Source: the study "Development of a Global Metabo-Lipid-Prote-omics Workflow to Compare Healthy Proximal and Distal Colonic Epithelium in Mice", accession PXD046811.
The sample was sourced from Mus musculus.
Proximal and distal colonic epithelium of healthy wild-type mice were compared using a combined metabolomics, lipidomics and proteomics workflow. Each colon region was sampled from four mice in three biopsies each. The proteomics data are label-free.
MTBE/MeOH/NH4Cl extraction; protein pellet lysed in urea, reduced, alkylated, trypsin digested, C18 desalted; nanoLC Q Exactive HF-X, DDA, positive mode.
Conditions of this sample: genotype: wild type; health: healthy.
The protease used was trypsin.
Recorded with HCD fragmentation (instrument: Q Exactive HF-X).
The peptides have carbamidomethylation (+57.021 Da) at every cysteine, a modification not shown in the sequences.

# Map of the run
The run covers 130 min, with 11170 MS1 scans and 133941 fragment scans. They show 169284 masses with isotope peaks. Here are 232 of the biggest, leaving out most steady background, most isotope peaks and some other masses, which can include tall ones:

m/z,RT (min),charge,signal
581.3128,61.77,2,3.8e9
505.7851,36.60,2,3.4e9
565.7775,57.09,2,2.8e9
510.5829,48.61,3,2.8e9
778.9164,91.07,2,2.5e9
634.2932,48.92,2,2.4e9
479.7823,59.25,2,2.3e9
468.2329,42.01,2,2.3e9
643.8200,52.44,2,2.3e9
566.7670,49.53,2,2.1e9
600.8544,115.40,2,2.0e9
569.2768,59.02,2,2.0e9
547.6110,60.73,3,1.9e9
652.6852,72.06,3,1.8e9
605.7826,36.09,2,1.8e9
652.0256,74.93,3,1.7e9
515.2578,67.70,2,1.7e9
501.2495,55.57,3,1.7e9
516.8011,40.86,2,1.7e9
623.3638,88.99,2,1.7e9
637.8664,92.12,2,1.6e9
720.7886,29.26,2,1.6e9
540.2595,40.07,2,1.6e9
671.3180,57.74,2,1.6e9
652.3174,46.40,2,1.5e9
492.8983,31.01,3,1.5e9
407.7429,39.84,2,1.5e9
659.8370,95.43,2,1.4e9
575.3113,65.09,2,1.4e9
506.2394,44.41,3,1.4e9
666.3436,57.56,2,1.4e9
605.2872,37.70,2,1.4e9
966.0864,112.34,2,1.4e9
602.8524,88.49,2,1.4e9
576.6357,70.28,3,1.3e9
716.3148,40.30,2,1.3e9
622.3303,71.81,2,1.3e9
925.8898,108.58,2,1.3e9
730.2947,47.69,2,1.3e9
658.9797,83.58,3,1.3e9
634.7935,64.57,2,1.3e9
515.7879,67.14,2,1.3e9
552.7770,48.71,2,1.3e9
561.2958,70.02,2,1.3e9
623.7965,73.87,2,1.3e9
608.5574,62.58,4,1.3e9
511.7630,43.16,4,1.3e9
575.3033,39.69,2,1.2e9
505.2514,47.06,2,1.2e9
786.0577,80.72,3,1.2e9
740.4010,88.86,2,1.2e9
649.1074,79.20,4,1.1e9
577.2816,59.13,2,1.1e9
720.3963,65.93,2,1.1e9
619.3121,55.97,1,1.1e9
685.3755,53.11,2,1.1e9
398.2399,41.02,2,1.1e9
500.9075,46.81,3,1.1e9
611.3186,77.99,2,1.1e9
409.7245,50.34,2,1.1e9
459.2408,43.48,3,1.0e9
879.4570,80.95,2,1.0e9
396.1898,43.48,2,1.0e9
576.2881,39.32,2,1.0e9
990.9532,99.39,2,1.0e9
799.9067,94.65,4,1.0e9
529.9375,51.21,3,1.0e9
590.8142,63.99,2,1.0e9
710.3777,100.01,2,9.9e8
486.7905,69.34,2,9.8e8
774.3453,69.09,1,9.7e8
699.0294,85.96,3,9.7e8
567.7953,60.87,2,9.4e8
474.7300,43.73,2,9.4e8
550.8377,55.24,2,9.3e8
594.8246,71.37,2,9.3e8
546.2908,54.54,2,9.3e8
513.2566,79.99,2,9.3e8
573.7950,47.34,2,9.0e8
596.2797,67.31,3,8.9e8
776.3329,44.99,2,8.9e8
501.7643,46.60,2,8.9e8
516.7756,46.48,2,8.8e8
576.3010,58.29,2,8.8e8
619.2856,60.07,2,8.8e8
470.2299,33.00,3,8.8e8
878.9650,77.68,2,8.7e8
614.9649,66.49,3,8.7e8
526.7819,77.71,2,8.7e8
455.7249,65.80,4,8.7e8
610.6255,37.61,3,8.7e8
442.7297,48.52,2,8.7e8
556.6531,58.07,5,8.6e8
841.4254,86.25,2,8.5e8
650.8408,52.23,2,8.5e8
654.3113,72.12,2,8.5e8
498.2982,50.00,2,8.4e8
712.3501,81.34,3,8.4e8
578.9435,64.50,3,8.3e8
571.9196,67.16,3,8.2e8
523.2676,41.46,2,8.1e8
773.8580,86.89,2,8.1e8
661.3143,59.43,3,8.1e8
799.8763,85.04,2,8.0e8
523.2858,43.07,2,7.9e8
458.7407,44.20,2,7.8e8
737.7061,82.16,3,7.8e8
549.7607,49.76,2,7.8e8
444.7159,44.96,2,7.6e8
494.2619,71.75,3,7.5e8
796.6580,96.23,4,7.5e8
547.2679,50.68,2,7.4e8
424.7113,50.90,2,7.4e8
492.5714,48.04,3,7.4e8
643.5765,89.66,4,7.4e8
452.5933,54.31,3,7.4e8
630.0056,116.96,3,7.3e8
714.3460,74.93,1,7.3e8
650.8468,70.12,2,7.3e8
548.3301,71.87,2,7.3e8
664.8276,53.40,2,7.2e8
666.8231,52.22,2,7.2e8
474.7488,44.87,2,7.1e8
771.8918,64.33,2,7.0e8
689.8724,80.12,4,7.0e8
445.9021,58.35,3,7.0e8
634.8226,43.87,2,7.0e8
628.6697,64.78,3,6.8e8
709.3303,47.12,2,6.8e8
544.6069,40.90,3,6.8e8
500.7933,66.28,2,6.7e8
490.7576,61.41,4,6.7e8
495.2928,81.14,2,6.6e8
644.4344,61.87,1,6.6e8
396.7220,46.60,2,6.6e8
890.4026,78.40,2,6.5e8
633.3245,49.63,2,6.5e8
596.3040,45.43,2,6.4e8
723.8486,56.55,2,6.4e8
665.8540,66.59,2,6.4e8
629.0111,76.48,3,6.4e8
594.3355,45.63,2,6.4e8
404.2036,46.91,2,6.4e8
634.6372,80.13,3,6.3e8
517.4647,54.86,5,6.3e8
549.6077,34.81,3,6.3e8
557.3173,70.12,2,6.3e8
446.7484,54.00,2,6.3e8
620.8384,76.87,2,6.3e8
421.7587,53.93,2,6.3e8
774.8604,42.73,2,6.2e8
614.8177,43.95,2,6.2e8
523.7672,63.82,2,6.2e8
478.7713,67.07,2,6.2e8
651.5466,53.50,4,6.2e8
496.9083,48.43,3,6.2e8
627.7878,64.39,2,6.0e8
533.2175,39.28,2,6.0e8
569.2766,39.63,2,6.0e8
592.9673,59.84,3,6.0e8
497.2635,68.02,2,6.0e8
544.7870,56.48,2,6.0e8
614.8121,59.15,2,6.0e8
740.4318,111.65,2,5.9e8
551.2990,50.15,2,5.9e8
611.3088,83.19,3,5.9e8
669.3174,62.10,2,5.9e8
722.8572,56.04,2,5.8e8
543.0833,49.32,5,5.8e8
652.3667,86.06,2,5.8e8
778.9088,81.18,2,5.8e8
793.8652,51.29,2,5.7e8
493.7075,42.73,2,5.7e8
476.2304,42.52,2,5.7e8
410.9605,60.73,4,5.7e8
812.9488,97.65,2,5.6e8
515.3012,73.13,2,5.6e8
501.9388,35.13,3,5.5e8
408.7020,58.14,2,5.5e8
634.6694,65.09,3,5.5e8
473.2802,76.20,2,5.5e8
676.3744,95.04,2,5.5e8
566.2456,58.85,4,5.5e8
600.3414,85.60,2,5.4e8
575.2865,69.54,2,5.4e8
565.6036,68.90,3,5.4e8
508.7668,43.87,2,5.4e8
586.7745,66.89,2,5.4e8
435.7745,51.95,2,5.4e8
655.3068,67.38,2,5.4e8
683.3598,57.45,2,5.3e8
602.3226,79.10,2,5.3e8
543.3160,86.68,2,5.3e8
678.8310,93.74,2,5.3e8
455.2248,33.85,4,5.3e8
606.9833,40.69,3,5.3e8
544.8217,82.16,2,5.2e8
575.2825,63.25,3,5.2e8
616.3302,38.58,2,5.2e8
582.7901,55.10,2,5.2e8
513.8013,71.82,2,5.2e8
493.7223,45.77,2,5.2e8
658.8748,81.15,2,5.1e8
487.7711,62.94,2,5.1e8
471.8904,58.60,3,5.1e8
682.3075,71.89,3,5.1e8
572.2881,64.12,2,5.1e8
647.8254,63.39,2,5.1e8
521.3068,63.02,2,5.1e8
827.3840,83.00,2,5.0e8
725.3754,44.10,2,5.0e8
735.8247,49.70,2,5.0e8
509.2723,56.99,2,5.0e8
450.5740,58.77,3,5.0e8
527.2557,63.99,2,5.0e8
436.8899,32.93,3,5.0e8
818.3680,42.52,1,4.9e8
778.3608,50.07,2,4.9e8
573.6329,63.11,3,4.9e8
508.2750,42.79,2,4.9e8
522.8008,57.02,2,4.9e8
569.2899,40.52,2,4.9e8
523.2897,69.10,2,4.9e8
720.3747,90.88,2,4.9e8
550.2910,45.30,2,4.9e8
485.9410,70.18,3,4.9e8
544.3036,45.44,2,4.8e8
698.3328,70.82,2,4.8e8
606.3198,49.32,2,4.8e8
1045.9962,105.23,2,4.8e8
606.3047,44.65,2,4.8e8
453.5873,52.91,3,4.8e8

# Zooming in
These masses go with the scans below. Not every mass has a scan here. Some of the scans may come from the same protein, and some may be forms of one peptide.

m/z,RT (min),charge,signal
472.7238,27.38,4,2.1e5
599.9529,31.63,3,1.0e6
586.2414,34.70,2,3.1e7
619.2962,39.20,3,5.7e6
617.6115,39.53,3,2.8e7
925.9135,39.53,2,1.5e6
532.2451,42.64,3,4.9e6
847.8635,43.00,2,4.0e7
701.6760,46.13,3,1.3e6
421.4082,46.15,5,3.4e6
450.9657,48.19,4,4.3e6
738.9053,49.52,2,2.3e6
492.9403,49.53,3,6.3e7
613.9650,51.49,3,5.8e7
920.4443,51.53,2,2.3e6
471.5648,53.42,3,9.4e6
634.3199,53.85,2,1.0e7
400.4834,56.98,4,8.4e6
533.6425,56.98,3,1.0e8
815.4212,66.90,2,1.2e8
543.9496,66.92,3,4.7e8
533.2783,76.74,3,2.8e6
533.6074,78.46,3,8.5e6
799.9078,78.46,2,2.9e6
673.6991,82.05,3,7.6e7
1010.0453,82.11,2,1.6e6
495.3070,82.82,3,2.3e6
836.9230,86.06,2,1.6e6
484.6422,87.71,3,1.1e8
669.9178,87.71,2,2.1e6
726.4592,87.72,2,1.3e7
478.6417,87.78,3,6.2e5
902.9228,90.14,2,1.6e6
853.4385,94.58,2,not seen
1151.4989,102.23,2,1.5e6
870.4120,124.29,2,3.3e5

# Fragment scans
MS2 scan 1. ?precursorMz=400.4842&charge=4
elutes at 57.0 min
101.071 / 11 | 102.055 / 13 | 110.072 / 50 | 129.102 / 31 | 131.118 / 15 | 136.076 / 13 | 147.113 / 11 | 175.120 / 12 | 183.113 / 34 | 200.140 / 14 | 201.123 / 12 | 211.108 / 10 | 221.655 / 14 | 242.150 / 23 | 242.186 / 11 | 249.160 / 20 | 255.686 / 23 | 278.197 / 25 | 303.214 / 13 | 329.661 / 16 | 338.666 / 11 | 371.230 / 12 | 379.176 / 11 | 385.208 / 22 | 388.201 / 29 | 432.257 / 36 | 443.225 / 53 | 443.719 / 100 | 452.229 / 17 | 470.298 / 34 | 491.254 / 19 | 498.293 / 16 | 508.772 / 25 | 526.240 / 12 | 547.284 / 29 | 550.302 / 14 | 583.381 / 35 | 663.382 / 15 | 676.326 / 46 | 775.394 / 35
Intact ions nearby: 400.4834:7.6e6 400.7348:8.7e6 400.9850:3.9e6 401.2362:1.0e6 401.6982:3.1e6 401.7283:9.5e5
Call: LKEVLLQVEDERK
Certainty: 99%
Identified fragments: 443.719 y7-NH3²⁺; 443.225 y7-H2O²⁺; 676.326 y5; 432.257 y3; 583.381 b5; 775.394 y6; 470.298 b4; 129.102 y1-H2O; 388.201 y6²⁺; 547.284 y4; 508.772 y8²⁺; 242.150 int. LQ; 452.229 y7²⁺; 329.661 y5-H2O²⁺; 303.214 y2; 102.055 E immonium; 371.230 b3; 242.186 b2; 101.071 Q immonium; 147.113 y1; 338.666 y5²⁺

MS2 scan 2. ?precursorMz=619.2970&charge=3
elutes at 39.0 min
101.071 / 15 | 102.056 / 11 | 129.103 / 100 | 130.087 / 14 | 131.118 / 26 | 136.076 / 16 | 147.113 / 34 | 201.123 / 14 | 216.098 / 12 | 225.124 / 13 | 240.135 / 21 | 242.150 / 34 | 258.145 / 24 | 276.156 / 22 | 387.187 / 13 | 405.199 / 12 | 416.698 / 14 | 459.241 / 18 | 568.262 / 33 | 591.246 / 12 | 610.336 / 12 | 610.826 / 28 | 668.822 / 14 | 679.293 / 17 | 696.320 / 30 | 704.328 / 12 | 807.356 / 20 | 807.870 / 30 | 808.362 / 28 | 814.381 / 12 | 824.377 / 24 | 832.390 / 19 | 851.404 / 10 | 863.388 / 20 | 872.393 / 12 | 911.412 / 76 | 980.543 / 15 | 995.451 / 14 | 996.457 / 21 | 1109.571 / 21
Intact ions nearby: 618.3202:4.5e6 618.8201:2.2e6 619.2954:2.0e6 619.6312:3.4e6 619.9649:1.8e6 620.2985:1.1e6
Call: LQKEM(+15.99)EGLSQQYEEK
Certainty: 99%
Identified fragments: 129.103 y1-H2O; 911.412 y7; 242.150 b2; 147.113 y1; 568.262 y4; 696.320 y5; 807.870 y13²⁺; 258.145 y2-H2O; 824.377 y6; 276.156 y2; 863.388 y14-NH3²⁺; 807.356 y6-NH3; 832.390 b7; 136.076 Y immonium; 101.071 Q immonium; 416.698 b7²⁺; 130.087 y1-NH3; 201.123 int. LS; 387.187 y3-H2O; 225.124 b2-NH3; 405.199 y3; 814.381 b7-H2O; 216.098 int. SQ; 102.056 E immonium

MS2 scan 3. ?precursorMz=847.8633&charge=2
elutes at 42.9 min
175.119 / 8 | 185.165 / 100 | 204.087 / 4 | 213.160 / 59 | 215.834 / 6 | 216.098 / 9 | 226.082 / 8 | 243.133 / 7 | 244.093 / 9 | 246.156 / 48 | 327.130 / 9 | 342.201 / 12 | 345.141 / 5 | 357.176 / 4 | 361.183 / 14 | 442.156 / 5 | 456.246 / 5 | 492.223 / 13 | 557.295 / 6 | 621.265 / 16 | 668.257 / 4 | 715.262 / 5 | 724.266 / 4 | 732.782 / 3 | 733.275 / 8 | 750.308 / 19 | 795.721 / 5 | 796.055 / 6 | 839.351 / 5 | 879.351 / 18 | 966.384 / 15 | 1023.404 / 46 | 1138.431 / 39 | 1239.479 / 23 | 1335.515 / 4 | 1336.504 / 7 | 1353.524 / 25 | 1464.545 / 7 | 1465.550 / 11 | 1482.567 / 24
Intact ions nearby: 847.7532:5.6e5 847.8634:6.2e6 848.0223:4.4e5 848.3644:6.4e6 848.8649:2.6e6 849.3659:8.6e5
Call: VIENTDGSEEEMDAR
Certainty: 99%
Identified fragments: 185.165 a2; 213.160 b2; 246.156 y2; 1023.404 y9; 1138.431 y10; 1353.524 y12; 1482.567 y13; 1239.479 y11; 750.308 y6; 879.351 y7; 621.265 y5; 966.384 y8; 361.183 y3; 492.223 y4; 342.201 b3; 1465.550 y13-NH3; 244.093 int. EN; 327.130 int. ENT-H2O; 216.098 int. NT; 226.082 int. EN-H2O; 733.275 y6-NH3; 175.119 y1; 1464.545 y13-H2O; 1336.504 y12-NH3; 243.133 int. IE; 557.295 b5; 345.141 int. ENT; 456.246 b4; 839.351 prec-NH3²⁺; 668.257 y12-H2O²⁺; 357.176 int. IEN; 1335.515 y12-H2O; 732.782 y13-H2O²⁺

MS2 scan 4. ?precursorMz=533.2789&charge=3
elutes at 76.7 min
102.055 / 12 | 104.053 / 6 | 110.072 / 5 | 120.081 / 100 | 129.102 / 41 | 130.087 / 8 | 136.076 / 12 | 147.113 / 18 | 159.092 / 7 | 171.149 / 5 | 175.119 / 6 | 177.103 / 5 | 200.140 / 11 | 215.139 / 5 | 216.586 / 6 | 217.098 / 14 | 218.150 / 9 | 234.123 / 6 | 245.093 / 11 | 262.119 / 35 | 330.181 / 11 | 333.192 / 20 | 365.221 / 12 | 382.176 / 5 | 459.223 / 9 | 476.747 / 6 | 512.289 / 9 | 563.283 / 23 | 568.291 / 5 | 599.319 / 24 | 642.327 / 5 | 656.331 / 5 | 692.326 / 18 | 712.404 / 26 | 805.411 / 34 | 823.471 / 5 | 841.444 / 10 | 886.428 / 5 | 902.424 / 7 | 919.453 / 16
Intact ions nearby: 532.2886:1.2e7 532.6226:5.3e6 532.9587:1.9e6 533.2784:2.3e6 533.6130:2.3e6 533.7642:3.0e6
Call: AKLDNNTELSFFAK
Certainty: 99%
Identified fragments: 120.081 F immonium; 129.102 y1-H2O; 712.404 y6; 599.319 y5; 147.113 y1; 102.055 E immonium; 365.221 y3; 200.140 b2; 841.444 y7; 218.150 y2; 512.289 y4; 130.087 y1-NH3; 886.428 b8; 656.331 b6; 382.176 int. SFF
Probably co-isolated: FNLETEWK (2+, m/z 533.76): 262.119 b2; 333.192 y2; 563.283 y4; 692.326 y5; 805.411 y6; 919.453 y7

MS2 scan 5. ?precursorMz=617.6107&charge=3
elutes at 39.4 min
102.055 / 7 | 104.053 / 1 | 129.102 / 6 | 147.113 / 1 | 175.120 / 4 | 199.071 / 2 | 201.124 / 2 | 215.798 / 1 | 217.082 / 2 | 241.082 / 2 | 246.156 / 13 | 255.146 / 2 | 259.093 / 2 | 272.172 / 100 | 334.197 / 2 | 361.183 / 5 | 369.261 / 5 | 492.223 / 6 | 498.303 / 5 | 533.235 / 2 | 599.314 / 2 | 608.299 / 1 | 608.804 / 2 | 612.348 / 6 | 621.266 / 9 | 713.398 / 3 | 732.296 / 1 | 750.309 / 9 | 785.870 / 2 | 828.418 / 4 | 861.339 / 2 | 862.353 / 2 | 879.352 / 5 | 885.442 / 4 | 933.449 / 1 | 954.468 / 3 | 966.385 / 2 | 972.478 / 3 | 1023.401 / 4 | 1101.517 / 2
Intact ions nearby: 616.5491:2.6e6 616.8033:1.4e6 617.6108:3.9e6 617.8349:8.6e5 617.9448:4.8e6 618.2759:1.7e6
Relative to scan 3, this peptide measures about 156.10 Da heavier. Recurring here: that scan's y2, y3, y4, y5, y6, y7, y8 and y9. Shifted by that mass: scan 3's b2 to 369.261 (b3 here), b3 to 498.303 (b4 here), b4 to 612.348 (b5 here), b5 to 713.398 (b6 here).
Call: RVIENTDGSEEEMDAR
Certainty: 99%
Identified fragments: 246.156 y2; 750.309 y6; 621.266 y5; 102.055 E immonium; 612.348 b5; 492.223 y4; 369.261 b3; 498.303 b4; 879.352 y7; 361.183 y3; 828.418 b7; 885.442 b8; 1023.401 y9; 175.120 y1; 954.468 b9-H2O; 972.478 b9; 713.398 b6; 1101.517 b10; 199.071 int. TD-H2O; 217.082 int. TD; 861.339 y7-H2O; 241.082 int. EE-H2O; 259.093 int. EE; 966.385 y8; 104.053 M immonium; 732.296 y6-H2O

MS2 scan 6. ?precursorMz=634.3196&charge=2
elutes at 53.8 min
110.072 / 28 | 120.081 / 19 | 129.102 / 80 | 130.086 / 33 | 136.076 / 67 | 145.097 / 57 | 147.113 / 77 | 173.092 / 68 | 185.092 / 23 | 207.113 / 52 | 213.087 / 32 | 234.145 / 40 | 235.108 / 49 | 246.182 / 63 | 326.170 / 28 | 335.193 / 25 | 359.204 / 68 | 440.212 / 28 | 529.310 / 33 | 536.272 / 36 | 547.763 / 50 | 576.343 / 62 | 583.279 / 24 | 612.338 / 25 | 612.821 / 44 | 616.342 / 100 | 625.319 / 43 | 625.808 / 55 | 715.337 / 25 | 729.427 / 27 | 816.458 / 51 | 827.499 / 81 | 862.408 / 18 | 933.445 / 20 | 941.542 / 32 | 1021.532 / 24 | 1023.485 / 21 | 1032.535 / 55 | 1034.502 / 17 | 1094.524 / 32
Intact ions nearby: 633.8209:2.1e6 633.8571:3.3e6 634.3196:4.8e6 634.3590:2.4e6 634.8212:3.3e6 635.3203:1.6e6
Call: (+43.01)-ASRDEIFATSK
Certainty: 30%
Identified fragments: 129.102 y1-H2O; 147.113 y1; 625.808 prec-NH3²⁺; 625.319 prec-H2O²⁺; 234.145 y2; 536.272 y5-NH3; 130.086 y1-NH3; 335.193 y3; 715.337 b6; 933.445 b8; 120.081 F immonium; 862.408 b7; 1034.502 b9

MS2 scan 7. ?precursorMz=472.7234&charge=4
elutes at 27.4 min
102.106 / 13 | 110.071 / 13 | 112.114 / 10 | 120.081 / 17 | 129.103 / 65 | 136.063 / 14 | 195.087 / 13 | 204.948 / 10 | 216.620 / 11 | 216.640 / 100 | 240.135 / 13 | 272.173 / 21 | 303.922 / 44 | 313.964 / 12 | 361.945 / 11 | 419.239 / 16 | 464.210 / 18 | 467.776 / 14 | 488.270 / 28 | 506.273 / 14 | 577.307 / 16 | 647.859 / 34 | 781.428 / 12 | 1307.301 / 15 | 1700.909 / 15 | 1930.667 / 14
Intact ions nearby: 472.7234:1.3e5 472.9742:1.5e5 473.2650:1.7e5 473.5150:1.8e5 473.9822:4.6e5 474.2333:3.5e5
Call: GHGKDSESRNENASFPR
Certainty: 90%
Identified fragments: 272.173 y2; 120.081 F immonium; 577.307 y5; 419.239 y3; 506.273 y4; 110.071 H immonium; 195.087 b2

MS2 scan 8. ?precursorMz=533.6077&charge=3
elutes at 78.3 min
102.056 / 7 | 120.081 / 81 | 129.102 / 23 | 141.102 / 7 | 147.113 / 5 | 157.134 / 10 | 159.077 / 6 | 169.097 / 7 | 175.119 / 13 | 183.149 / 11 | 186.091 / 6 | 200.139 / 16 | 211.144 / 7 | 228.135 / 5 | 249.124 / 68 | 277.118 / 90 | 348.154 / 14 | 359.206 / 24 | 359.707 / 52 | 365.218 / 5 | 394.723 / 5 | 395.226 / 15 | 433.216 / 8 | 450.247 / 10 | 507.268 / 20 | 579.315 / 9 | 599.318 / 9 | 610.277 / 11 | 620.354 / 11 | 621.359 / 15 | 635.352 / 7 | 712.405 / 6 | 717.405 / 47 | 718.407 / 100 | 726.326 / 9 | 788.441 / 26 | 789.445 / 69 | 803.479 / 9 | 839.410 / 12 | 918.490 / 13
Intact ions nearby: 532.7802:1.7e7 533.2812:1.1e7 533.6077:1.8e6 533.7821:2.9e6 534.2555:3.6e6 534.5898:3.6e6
Call: AKLDNN(+0.98)TELSFFAK
Certainty: 35%
Other candidates: AKLDN(+0.98)NTELSFFAK (prob. 35%)
These differ only in where the modification sits.
Identified fragments (top candidate): 120.081 F immonium; 129.102 y1-H2O; 200.139 b2; 599.318 y5; 102.056 E immonium; 712.405 y6; 365.218 y3; 147.113 y1

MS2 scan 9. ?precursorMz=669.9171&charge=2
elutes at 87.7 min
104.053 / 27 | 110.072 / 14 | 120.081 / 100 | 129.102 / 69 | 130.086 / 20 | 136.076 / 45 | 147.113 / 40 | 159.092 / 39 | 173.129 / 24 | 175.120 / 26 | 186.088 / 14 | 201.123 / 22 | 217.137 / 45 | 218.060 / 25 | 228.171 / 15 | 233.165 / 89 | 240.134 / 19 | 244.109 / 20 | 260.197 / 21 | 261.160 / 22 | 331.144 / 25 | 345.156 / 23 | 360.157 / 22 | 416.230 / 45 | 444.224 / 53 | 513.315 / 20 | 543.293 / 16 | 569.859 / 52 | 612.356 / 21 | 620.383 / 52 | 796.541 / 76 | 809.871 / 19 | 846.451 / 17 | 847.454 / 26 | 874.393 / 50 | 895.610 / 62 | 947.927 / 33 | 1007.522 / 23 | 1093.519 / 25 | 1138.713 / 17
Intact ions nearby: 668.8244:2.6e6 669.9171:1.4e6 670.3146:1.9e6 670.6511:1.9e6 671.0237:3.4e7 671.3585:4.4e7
Call: VTGWVKPIIIGR
Certainty: 90%
Identified fragments: 796.541 y7; 895.610 y8; 444.224 b4; 620.383 y11²⁺; 569.859 y10²⁺; 416.230 a4; 159.092 W immonium; 175.120 y1; 173.129 a2; 345.156 int. TGW; 201.123 b2; 240.134 b3-H2O; 1138.713 y10; 543.293 b5

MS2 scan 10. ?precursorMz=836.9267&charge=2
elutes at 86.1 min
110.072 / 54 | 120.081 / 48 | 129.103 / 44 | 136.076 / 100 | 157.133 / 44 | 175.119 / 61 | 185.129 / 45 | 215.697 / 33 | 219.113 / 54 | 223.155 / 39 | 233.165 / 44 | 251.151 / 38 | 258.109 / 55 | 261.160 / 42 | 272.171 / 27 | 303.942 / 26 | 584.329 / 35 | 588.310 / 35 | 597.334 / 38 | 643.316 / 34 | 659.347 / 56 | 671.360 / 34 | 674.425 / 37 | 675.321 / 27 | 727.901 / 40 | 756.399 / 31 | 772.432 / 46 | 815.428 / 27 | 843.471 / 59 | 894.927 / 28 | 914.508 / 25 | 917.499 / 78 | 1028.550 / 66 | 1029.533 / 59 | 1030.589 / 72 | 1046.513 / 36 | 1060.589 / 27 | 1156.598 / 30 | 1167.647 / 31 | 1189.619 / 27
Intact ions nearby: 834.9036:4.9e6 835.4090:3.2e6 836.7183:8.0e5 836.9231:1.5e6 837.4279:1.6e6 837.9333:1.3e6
Call: ALEEALEAK(+43.01)EELER
Certainty: 40%
Identified fragments: 175.119 y1; 185.129 b2; 157.133 a2; 1046.513 y8; 675.321 y5

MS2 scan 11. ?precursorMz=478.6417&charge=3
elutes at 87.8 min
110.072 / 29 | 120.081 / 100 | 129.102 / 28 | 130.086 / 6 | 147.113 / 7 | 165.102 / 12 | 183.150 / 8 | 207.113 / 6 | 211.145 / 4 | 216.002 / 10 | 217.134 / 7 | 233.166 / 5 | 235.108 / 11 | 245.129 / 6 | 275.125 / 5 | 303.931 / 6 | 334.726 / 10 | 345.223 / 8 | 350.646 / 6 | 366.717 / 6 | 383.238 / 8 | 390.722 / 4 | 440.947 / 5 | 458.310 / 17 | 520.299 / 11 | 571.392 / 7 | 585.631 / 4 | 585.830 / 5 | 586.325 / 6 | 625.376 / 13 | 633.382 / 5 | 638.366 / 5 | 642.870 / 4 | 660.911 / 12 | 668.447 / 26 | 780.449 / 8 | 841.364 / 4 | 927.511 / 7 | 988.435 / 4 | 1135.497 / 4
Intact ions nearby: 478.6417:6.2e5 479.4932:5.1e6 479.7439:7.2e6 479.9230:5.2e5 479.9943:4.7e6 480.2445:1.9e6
Call: LVT(-18.01)GWVKPIIIGR
Certainty: 80%
Identified fragments: 668.447 y6; 458.310 y4; 660.911 y12²⁺; 334.726 y6²⁺; 345.223 y3; 571.392 y5; 638.366 b6

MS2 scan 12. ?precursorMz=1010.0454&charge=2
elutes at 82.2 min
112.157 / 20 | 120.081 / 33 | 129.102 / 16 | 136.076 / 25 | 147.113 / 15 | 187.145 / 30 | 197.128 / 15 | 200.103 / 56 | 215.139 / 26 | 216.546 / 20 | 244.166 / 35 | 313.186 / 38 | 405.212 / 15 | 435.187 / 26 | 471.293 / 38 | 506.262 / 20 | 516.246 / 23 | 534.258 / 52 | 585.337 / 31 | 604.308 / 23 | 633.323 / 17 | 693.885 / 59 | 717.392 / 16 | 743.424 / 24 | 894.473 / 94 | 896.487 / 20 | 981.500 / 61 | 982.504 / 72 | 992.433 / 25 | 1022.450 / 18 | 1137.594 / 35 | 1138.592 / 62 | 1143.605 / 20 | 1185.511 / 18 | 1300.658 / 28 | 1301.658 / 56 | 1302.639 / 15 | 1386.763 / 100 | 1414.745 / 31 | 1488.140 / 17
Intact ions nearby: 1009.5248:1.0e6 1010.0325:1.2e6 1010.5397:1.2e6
Call: ATDFVVPGPGKVEITYTPK
Certainty: 90%
Identified fragments: 1386.763 y13; 693.885 y13²⁺; 534.258 b5; 244.166 y2; 120.081 F immonium; 435.187 b4; 136.076 Y immonium; 743.424 y14²⁺; 516.246 b5-H2O; 506.262 a5; 633.323 b6; 129.102 y1-H2O; 147.113 y1

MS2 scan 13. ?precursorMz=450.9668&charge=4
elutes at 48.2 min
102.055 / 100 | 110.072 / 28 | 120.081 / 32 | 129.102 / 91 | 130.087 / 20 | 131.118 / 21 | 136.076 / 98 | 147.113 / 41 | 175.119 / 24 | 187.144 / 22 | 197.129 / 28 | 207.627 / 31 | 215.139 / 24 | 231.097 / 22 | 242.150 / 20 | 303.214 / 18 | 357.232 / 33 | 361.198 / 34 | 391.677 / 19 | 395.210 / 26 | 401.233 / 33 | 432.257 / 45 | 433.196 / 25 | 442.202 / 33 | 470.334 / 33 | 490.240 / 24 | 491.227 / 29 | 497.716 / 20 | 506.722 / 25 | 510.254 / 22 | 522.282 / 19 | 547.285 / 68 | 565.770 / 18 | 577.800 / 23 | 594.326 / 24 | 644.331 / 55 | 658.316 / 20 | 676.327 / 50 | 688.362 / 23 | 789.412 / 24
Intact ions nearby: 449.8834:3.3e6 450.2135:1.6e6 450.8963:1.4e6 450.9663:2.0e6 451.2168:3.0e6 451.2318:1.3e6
Call: QLHEYE(-18.01)TELEDERK
Certainty: 80%
Identified fragments: 102.055 E immonium; 136.076 Y immonium; 129.102 y1-H2O; 547.285 y4; 676.327 y5; 432.257 y3; 147.113 y1; 361.198 b3-H2O; 442.202 b7²⁺; 207.627 y3-H2O²⁺; 491.227 b4-NH3; 110.072 H immonium; 395.210 y6²⁺; 433.196 b7-H2O²⁺; 506.722 b8²⁺; 490.240 b4-H2O; 789.412 y6; 510.254 y8²⁺; 231.097 int. TE; 130.087 y1-NH3; 497.716 b8-H2O²⁺; 658.316 y5-H2O; 242.150 b2; 391.677 b6²⁺; 303.214 y2; 565.770 y9²⁺

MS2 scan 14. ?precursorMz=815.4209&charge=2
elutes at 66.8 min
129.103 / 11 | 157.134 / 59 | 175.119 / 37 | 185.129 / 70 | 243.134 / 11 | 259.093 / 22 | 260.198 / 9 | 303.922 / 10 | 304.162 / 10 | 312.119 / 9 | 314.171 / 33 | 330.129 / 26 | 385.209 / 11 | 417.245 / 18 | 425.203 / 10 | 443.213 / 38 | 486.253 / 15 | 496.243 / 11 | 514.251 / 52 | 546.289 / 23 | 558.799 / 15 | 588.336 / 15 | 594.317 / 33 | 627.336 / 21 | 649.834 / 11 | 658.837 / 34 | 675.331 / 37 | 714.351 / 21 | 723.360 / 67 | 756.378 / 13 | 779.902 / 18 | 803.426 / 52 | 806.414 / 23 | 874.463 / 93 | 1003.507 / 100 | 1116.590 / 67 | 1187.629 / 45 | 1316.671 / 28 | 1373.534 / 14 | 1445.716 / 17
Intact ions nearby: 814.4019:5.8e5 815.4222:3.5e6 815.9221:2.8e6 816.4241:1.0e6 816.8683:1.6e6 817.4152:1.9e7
Call: ALEEALEAKEELER
Certainty: 99%
Identified fragments: 1003.507 y8; 874.463 y7; 185.129 b2; 723.360 y12²⁺; 1116.590 y9; 157.134 a2; 803.426 y6; 514.251 b5; 1187.629 y10; 443.213 b4; 175.119 y1; 675.331 y5; 658.837 y11²⁺; 594.317 y10²⁺; 314.171 b3; 1316.671 y11; 330.129 int. EEA; 546.289 y4; 806.414 prec-H2O²⁺; 259.093 int. EE; 714.351 y12-H2O²⁺; 627.336 b6; 417.245 y3; 779.902 y13²⁺; 1445.716 y12; 486.253 a5; 558.799 y9²⁺; 756.378 b7; 385.209 int. ALEA; 243.134 int. LE; 496.243 b5-H2O; 649.834 y11-H2O²⁺; 304.162 y2; 425.203 b4-H2O; 312.119 int. EEA-H2O

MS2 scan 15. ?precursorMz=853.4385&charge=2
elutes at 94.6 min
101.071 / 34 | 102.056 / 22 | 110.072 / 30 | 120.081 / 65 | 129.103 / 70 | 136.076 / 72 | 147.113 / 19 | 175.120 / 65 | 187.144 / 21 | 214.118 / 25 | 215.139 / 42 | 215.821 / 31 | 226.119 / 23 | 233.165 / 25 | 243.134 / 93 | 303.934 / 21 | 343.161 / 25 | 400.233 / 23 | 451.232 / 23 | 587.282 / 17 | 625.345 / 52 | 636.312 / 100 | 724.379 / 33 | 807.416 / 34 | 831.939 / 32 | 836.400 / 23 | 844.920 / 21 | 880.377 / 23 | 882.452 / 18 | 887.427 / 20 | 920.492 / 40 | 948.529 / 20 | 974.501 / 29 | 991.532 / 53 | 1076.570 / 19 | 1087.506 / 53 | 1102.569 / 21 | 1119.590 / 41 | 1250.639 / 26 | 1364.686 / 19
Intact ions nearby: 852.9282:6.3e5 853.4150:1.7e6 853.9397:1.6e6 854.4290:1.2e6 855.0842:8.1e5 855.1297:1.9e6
Call: LEVNMQALK(+43.01)GQFER
Certainty: 90%
Identified fragments: 636.312 y5; 243.134 b2; 175.120 y1; 120.081 F immonium; 991.532 y8; 215.139 a2; 1119.590 y9; 920.492 y7; 807.416 y6; 101.071 Q immonium; 974.501 y8-NH3; 1250.639 y10; 343.161 int. EVN; 214.118 int. VN; 451.232 y3; 102.056 E immonium; 844.920 prec-NH3²⁺; 1102.569 y9-NH3; 1364.686 y11; 882.452 b8-NH3; 587.282 b5

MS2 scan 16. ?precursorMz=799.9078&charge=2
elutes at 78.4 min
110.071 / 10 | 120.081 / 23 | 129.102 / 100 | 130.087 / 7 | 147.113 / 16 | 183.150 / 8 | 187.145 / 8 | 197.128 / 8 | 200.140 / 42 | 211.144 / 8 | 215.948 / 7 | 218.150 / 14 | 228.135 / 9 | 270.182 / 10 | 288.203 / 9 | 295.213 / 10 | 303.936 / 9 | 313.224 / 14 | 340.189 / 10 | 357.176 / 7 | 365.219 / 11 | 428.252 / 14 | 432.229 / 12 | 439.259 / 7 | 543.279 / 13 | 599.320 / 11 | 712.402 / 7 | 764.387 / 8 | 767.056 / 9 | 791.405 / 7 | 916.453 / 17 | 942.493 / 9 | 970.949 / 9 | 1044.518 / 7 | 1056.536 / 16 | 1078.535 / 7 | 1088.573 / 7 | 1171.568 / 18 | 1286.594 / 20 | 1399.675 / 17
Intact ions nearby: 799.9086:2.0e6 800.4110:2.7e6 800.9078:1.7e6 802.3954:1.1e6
Relative to scan 4, the neutral mass is about 0.99 Da heavier. Recurring here: that scan's b2, y1, y2, y3, y5 and y6.
Call: AKLDN(+0.98)NTELSFFAK
Certainty: 99%
Identified fragments: 129.102 y1-H2O; 200.140 b2; 120.081 F immonium; 1286.594 y11; 1171.568 y10; 1399.675 y12; 1056.536 y9; 147.113 y1; 218.150 y2; 313.224 b3; 428.252 b4; 543.279 b5; 599.320 y5; 365.219 y3; 295.213 b3-H2O; 942.493 y8; 764.387 y13²⁺; 712.402 y6; 130.087 y1-NH3

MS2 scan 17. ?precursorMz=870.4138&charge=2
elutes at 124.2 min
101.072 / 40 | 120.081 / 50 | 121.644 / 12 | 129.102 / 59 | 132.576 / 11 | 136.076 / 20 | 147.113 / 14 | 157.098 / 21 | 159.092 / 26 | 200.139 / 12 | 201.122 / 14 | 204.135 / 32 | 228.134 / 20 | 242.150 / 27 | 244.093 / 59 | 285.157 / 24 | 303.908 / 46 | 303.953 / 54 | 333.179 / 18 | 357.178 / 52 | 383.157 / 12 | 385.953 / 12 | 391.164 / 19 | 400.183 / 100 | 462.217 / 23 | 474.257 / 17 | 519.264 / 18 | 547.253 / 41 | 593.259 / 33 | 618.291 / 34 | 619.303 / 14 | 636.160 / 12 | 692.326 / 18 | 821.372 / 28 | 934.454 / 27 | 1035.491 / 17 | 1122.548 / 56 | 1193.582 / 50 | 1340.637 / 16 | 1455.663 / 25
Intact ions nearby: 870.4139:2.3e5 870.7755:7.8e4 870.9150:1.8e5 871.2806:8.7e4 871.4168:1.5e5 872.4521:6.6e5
Call: (+43.01)-LQDFASTIEVMEEGK
Certainty: 90%
Identified fragments: 400.183 b3; 129.102 a1; 244.093 int. QD; 1122.548 y10; 1193.582 y11; 120.081 F immonium; 547.253 b4; 101.072 Q immonium; 618.291 b5; 593.259 y5; 204.135 y2; 821.372 y7; 934.454 y8; 1455.663 y13; 285.157 b2; 462.217 y4; 157.098 b1; 391.164 int. QDF; 333.179 y3; 692.326 y6; 1035.491 y9; 1340.637 y12; 147.113 y1; 383.157 b3-NH3

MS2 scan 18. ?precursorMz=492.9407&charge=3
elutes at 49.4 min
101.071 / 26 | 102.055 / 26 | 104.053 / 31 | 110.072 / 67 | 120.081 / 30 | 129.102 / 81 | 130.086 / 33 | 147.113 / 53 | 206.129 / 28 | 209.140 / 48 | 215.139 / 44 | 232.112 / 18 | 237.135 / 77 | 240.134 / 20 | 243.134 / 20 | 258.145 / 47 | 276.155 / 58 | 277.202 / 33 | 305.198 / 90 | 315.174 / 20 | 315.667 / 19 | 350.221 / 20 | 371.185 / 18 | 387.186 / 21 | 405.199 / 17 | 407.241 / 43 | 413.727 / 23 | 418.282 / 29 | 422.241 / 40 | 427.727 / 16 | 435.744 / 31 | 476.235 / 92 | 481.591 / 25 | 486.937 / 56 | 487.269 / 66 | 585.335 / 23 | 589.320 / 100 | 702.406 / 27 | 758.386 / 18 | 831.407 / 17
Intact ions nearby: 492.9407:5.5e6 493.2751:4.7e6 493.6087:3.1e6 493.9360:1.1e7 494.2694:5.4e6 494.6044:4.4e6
Call: QKKFDQLLAEEK
Certainty: 99%
Identified fragments: 589.320 y5; 476.235 y4; 129.102 y1-H2O; 487.269 prec-NH3³⁺; 276.155 y2; 486.937 prec-H2O³⁺; 147.113 y1; 258.145 y2-H2O; 130.086 y1-NH3; 435.744 b7-H2O²⁺; 120.081 b2-H2O²⁺; 702.406 y6; 101.071 a1; 102.055 E immonium; 387.186 y3-H2O; 240.134 b2-NH3; 315.174 b5-H2O²⁺; 315.667 b5-NH3²⁺; 758.386 b6-NH3; 405.199 y3

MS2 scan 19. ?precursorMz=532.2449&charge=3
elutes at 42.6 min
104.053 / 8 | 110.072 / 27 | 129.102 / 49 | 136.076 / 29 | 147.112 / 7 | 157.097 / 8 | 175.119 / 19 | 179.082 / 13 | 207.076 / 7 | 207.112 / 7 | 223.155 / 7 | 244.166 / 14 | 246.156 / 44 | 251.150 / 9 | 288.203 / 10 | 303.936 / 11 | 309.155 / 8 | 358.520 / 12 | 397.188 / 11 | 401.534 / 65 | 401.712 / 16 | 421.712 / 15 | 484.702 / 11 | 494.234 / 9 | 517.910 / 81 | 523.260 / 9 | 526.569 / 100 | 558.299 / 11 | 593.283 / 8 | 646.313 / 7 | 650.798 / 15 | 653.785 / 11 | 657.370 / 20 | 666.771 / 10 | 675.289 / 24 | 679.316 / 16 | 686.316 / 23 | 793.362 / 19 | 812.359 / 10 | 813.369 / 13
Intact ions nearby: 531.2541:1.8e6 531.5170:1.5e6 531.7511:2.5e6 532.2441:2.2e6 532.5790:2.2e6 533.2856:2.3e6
Call: (+43.01)-YADERDRAEAEAR
Certainty: 40%
Identified fragments: 526.569 prec-NH3³⁺; 401.534 y10³⁺; 246.156 y2; 136.076 Y immonium; 675.289 b11²⁺; 686.316 y12-NH3²⁺; 175.119 y1; 401.712 y7²⁺; 650.798 y11-NH3²⁺; 179.082 a1; 666.771 b11-NH3²⁺; 593.283 y10-NH3²⁺; 207.076 b1; 646.313 y6

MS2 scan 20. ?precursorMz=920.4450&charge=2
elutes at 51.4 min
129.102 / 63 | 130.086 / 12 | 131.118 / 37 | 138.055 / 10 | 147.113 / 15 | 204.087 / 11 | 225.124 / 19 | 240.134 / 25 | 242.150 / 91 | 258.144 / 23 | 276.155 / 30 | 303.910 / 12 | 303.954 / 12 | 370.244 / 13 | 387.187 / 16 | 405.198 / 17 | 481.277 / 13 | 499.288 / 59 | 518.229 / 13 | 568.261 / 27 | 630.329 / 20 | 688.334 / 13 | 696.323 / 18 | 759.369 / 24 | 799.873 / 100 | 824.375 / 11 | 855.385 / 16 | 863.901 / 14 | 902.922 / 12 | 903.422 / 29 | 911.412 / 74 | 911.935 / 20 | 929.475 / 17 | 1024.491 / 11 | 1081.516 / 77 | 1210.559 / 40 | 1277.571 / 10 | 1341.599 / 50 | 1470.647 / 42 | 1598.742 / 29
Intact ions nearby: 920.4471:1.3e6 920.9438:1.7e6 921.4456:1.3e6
Compared with scan 2, the neutral mass is about 15.99 Da lighter. Recurring here: scan 2's b2, y1, y2, y3, y4, y5, y6 and y7. Moved by the same mass, divided by the ion's charge: scan 2's y13²⁺ to 799.873.
Call: LQKEMEGLSQQYEEK
Certainty: 99%
Identified fragments: 799.873 y13²⁺; 242.150 b2; 1081.516 y9; 911.412 y7; 129.102 y1-H2O; 499.288 b4; 1341.599 y11; 1470.647 y12; 1210.559 y10; 276.155 y2; 1598.742 y13; 568.261 y4; 759.369 b6; 258.144 y2-H2O; 630.329 b5; 911.935 prec-NH3²⁺; 225.124 b2-NH3; 696.323 y5; 929.475 b8; 405.198 y3; 855.385 y14-NH3²⁺; 387.187 y3-H2O; 147.113 y1; 863.901 y14²⁺; 370.244 b3; 481.277 b4-H2O; 518.229 int. KEME; 130.086 y1-NH3; 824.375 y6; 1024.491 y8

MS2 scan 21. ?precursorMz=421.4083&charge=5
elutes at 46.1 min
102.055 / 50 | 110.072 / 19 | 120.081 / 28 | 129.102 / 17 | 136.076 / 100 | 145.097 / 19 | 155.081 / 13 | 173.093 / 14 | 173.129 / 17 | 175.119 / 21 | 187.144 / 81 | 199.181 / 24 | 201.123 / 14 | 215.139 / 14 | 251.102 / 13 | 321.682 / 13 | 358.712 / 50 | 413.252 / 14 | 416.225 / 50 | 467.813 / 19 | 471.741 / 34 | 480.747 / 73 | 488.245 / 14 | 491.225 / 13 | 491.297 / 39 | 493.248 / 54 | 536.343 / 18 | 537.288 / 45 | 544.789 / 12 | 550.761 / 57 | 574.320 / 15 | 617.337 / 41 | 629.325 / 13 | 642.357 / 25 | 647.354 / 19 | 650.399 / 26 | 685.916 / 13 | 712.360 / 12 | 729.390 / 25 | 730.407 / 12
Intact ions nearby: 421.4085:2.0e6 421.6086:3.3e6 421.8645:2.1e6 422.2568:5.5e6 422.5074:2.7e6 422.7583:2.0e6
Call: QLHEYETELEDERKQR
Certainty: 90%
Identified fragments: 136.076 Y immonium; 480.747 y7²⁺; 416.225 y6²⁺; 358.712 y5²⁺; 102.055 E immonium; 537.288 y8²⁺; 471.741 y7-H2O²⁺; 175.119 y1; 110.072 H immonium; 491.225 b4-NH3

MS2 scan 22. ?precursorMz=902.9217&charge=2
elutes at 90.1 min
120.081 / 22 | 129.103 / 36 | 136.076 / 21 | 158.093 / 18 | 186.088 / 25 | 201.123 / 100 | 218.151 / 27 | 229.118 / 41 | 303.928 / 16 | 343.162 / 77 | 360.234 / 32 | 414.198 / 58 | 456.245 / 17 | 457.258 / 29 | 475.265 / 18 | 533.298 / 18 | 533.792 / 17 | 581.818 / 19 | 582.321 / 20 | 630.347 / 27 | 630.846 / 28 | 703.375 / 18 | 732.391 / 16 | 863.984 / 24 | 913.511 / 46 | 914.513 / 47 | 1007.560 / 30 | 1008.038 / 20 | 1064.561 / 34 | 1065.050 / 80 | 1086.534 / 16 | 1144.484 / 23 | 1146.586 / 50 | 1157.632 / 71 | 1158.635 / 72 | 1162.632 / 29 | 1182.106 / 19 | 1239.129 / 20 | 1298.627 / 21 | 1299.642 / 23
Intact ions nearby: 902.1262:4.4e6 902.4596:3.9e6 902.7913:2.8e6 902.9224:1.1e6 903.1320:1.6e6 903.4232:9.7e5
Call: SFAELLHQCWEADAK
Certainty: 60%
Identified fragments: 201.123 y2-NH3; 129.103 y1-H2O; 218.151 y2; 1144.484 y9; 120.081 F immonium

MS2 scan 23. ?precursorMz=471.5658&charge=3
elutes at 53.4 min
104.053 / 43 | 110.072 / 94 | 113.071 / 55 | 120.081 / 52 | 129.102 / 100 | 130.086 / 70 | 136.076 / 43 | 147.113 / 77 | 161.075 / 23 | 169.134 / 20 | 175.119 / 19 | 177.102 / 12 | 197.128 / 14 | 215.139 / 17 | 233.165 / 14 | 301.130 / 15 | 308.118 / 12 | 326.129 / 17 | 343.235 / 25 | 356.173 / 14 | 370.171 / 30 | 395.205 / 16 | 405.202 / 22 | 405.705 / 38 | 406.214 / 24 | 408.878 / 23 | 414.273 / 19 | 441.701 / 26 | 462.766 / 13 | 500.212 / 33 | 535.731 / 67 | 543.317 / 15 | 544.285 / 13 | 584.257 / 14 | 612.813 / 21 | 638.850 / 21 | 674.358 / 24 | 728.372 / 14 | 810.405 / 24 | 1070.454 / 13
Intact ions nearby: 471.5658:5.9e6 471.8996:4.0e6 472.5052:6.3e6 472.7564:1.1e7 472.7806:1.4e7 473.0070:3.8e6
Call: GMHYLHMEAPVK
Certainty: 99%
Identified fragments: 129.102 y1-H2O; 110.072 H immonium; 147.113 y1; 130.086 y1-NH3; 535.731 b9²⁺; 136.076 Y immonium; 104.053 M immonium; 500.212 b8²⁺; 370.171 b6²⁺; 343.235 y3; 406.214 y7²⁺; 674.358 y6; 161.075 a2; 408.878 y10³⁺; 612.813 y10²⁺; 169.134 int. PV-CO; 414.273 y4; 326.129 b3; 543.317 y5; 301.130 int. HY; 197.128 int. PV; 584.257 b10²⁺; 1070.454 b9; 544.285 y9²⁺; 308.118 b3-H2O

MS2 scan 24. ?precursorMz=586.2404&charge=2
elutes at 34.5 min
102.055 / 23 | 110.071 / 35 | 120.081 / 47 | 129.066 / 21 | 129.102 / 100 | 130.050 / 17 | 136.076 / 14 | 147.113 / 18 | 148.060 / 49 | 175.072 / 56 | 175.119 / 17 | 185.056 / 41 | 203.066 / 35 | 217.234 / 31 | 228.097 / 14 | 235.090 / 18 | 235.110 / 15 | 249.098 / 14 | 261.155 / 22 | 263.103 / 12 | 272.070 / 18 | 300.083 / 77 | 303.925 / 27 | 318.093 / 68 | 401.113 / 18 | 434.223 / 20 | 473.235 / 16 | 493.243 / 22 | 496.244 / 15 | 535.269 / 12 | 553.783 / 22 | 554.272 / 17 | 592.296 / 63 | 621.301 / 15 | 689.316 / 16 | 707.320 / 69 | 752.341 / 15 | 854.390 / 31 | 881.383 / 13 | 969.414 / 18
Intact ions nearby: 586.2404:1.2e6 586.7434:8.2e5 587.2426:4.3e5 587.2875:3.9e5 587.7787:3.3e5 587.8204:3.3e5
Call: DSDFN(+0.98)GTKASE
Certainty: 99%
Identified fragments: 300.083 b3-H2O; 707.320 y7; 318.093 b3; 592.296 y6; 175.072 a2; 148.060 y1; 120.081 F immonium; 185.056 b2-H2O; 203.066 b2; 854.390 y8; 102.055 E immonium; 434.223 y4; 969.414 y9; 235.090 y2; 130.050 y1-H2O; 689.316 y7-H2O; 535.269 y5; 263.103 int. DF

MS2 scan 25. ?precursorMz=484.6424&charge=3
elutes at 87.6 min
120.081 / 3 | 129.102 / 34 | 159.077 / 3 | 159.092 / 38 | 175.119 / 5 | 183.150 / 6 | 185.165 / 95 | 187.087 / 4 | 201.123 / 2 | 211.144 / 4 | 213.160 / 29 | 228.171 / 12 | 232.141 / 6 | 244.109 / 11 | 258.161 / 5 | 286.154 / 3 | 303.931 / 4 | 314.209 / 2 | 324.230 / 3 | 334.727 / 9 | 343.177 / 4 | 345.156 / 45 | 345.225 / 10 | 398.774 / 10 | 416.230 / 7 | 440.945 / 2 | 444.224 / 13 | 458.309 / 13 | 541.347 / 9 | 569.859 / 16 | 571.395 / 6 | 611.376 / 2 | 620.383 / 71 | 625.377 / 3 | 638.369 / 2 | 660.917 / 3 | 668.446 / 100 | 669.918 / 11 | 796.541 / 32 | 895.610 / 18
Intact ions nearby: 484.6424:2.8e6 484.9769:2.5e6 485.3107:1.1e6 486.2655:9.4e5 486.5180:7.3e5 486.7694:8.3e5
Against scan 9, the neutral mass is about 113.09 Da heavier. The two peak together, so the shorter may have broken off the longer in the ion source. The peaks in common include scan 9's y1, y7, y8, y10²⁺ and y11²⁺. Shifted by that mass: that scan's b2 to 314.209 (b3 here).
Call: LVTGWVKPIIIGR
Certainty: 99%
Identified fragments: 668.446 y6; 185.165 a2; 620.383 y11²⁺; 345.156 int. TGW; 159.092 W immonium; 796.541 y7; 213.160 b2; 895.610 y8; 569.859 y10²⁺; 444.224 int. VTGW; 458.309 y4; 228.171 int. VK; 669.918 y12²⁺; 244.109 int. GW; 398.774 y7²⁺; 345.225 y3; 334.727 y6²⁺; 541.347 y9²⁺; 232.141 y2; 571.395 y5; 183.150 int. PI-CO; 258.161 int. WV-CO; 175.119 y1; 211.144 int. PI; 343.177 int. GWV; 660.917 y12-H2O²⁺; 324.230 int. PII; 286.154 int. WV; 159.077 int. TG; 201.123 int. VT; 314.209 b3; 611.376 y11-H2O²⁺; 638.369 b6-H2O

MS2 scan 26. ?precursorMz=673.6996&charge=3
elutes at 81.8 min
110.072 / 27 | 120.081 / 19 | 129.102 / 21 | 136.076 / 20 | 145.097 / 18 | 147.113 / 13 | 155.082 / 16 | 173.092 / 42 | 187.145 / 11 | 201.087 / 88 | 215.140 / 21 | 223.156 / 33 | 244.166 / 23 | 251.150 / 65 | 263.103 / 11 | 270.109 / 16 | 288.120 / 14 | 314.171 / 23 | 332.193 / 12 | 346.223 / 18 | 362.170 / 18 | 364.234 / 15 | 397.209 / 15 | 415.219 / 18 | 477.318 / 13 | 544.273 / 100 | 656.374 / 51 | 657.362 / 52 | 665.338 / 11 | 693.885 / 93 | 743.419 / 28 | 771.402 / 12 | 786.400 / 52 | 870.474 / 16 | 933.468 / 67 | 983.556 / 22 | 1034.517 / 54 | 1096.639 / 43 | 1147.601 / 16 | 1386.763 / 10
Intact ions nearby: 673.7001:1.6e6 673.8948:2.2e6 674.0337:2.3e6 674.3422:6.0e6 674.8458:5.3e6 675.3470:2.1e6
The same neutral mass as scan 12, at another charge and at about the same time. Shared peaks include that scan's y1, y2, y13, y13²⁺ and y14²⁺.
Call: ATDFVVPGPGKVEITYTPK
Certainty: 90%
Identified fragments: 693.885 y13²⁺; 173.092 b2; 743.419 y14²⁺; 244.166 y2; 129.102 y1-H2O; 136.076 Y immonium; 120.081 F immonium; 145.097 a2; 362.170 int. DFV; 270.109 b3-H2O; 155.082 b2-H2O; 288.120 b3; 147.113 y1; 1386.763 y13
Probably co-isolated: HLLLVDPEGVVR (2+, m/z 673.89): 251.150 b2; 364.234 b3; 477.318 b4; 656.374 y6; 771.402 y7; 870.474 y8; 983.556 y9; 1096.639 y10

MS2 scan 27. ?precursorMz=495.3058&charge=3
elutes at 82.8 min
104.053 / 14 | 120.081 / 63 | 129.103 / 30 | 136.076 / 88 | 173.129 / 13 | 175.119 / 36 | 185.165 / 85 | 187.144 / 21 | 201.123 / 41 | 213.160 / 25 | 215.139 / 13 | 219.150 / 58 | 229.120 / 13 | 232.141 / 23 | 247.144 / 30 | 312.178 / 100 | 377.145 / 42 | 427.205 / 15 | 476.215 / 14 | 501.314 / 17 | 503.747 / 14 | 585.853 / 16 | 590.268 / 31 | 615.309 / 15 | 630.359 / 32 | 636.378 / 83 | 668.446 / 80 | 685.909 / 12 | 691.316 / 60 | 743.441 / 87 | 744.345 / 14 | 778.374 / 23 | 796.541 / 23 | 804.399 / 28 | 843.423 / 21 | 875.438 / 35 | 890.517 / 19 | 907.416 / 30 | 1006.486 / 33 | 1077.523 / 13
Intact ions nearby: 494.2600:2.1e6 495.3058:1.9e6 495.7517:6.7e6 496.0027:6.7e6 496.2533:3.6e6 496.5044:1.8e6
Relative to scan 25, this peptide measures about 31.99 Da heavier. Recurring here: that scan's b2, y1, y2, y6 and y7. Moved by the same mass, divided by the ion's charge: that scan's y10²⁺ to 585.853, y11²⁺ to 636.378, y12²⁺ to 685.909.
Call: LVTGW(+31.99)VKPIIIGR
Certainty: 85%
Identified fragments: 185.165 a2; 636.378 y11²⁺; 668.446 y6; 377.145 int. TGW(+31.99); 175.119 y1; 213.160 b2; 232.141 y2; 796.541 y7; 585.853 y10²⁺; 476.215 int. VTGW(+31.99); 685.909 y12²⁺

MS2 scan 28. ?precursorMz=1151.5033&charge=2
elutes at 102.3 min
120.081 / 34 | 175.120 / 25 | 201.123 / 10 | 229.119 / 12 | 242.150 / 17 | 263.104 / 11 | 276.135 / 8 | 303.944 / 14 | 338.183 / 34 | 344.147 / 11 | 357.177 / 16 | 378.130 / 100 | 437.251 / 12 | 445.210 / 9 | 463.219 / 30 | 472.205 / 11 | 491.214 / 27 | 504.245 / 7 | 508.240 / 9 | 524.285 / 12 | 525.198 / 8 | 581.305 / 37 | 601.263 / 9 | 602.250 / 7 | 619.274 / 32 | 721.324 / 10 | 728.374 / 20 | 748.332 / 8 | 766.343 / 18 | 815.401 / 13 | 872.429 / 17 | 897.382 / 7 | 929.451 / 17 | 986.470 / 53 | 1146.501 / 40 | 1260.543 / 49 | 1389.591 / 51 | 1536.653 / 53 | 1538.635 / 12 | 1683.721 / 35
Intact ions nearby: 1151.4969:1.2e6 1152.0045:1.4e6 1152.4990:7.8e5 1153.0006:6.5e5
Call: FDDLQFFENCGGGSFGSVYR
Certainty: 99%
Identified fragments: 378.130 b3; 986.470 y10; 1536.653 y14; 1389.591 y13; 1260.543 y12; 1146.501 y11; 581.305 y5; 1683.721 y15; 120.081 F immonium; 338.183 y2; 619.274 b5; 463.219 a4; 491.214 b4; 175.120 y1; 728.374 y6; 766.343 b6; 929.451 y9; 872.429 y8; 242.150 int. LQ; 357.177 int. DLQ; 815.401 y7; 229.119 int. DL; 437.251 y3; 524.285 y4; 263.104 b2; 344.147 int. DDL; 472.205 int. DDLQ; 201.123 int. DL-CO; 601.263 b5-H2O; 748.332 b6-H2O; 276.135 int. QF; 897.382 y16-H2O²⁺; 602.250 b5-NH3; 504.245 int. DLQF

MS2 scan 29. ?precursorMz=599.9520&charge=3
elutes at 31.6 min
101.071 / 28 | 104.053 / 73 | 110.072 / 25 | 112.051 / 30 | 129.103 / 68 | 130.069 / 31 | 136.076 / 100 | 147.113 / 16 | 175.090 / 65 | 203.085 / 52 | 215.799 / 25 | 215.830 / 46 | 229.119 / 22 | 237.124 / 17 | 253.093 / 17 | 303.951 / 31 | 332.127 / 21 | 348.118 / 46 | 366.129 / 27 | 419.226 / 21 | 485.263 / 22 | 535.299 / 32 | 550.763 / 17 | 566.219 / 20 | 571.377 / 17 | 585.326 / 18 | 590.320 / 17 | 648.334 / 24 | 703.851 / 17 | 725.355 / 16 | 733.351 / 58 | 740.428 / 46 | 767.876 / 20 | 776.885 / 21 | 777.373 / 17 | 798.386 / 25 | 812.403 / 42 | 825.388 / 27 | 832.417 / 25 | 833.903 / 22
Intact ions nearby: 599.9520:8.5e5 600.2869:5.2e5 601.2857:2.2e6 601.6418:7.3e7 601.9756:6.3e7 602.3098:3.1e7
Call: MAEQYKEQAEK(+43.01)GNTK
Certainty: 35%
Identified fragments: 136.076 Y immonium; 104.053 M immonium; 129.103 y1-H2O; 175.090 a2; 203.085 b2; 101.071 Q immonium; 825.388 y14-NH3²⁺; 798.386 y13²⁺; 833.903 y14²⁺; 332.127 b3; 419.226 y4; 590.320 y5; 725.355 y12-NH3²⁺; 147.113 y1

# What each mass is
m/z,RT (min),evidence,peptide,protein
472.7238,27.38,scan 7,GHGKDSESRNENASFPR,Rtn4
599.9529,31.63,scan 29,MAEQYKEQAEK(+43.01)GNTK (only a guess),"Myh11, if the peptide is right"
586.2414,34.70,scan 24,DSDFN(+0.98)GTKASE,Myh11
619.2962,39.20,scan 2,LQKEM(+15.99)EGLSQQYEEK,Myh11
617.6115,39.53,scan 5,RVIENTDGSEEEMDAR,Myh11
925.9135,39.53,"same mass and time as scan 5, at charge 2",RVIENTDGSEEEMDAR,Myh11
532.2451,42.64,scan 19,(+43.01)-YADERDRAEAEAR (only a guess),"Myh11, if the peptide is right"
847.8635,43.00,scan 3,VIENTDGSEEEMDAR,Myh11
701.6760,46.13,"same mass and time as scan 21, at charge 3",QLHEYETELEDERKQR,Myh11
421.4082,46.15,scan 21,QLHEYETELEDERKQR,Myh11
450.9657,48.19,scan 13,QLHEYE(-18.01)TELEDERK (uncertain),"Myh11, if the peptide is right"
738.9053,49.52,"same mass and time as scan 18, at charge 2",QKKFDQLLAEEK,Myh11 (or a close relative)
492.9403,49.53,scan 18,QKKFDQLLAEEK,Myh11 (or a close relative)
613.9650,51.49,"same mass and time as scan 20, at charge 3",LQKEMEGLSQQYEEK,Myh11
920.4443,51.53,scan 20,LQKEMEGLSQQYEEK,Myh11
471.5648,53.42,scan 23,GMHYLHMEAPVK,Map3k20
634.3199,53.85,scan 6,(+43.01)-ASRDEIFATSK (only a guess),"Myh11, if the peptide is right"
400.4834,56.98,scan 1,LKEVLLQVEDERK,Myh11
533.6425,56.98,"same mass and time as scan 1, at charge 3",LKEVLLQVEDERK,Myh11
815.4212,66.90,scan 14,ALEEALEAKEELER,Myh11
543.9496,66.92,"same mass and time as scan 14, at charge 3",ALEEALEAKEELER,Myh11
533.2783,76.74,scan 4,AKLDNNTELSFFAK,Idh1
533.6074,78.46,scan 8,AKLDNN(+0.98)TELSFFAK (only a guess),"Idh1, if the peptide is right"
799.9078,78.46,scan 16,AKLDN(+0.98)NTELSFFAK,Idh1
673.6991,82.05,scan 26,ATDFVVPGPGKVEITYTPK,Idh1
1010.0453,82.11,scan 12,ATDFVVPGPGKVEITYTPK,Idh1
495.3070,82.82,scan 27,LVTGW(+31.99)VKPIIIGR,Idh1
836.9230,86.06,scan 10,ALEEALEAK(+43.01)EELER (only a guess),"Myh11, if the peptide is right"
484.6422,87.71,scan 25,LVTGWVKPIIIGR,Idh1
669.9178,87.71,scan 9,VTGWVKPIIIGR,Idh1
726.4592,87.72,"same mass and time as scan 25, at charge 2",LVTGWVKPIIIGR,Idh1
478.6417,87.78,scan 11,LVT(-18.01)GWVKPIIIGR (uncertain),"Idh1, if the peptide is right"
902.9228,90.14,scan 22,SFAELLHQCWEADAK (uncertain),"Map3k20, if the peptide is right"
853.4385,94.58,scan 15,LEVNMQALK(+43.01)GQFER,Myh11
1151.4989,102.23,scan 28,FDDLQFFENCGGGSFGSVYR,Map3k20
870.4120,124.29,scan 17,(+43.01)-LQDFASTIEVMEEGK,Myh11

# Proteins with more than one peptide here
- Scans 1, 2, 3, 5, 14, 15, 17, 18, 20, 21 and 24: 10 peptides of Myosin-11 (Myh11, O08638). These scans cover residues 1380-1394, 1397-1411, 1450-1461, 1491-1504, 1565-1578, 1597-1612, 1851-1863 and 1946-1972 of its 1972 residues. 1 of the peptides could also come from a close relative. Scans 6, 10, 13, 19 and 29 may belong here too.
- Scans 4, 9, 12, 16, 25, 26 and 27: 4 peptides of Isocitrate dehydrogenase [NADP] cytoplasmic (Idh1, O88844). These scans cover residues 120-132, 141-159 and 344-357 of its 414 residues. Scans 8 and 11 may belong here too.
- Scans 23 and 28: 2 peptides of Mitogen-activated protein kinase kinase kinase 20 (Map3k20, Q9ESL4). These scans cover residues 13-32 and 117-128 of its 802 residues. Scan 22 may belong here too.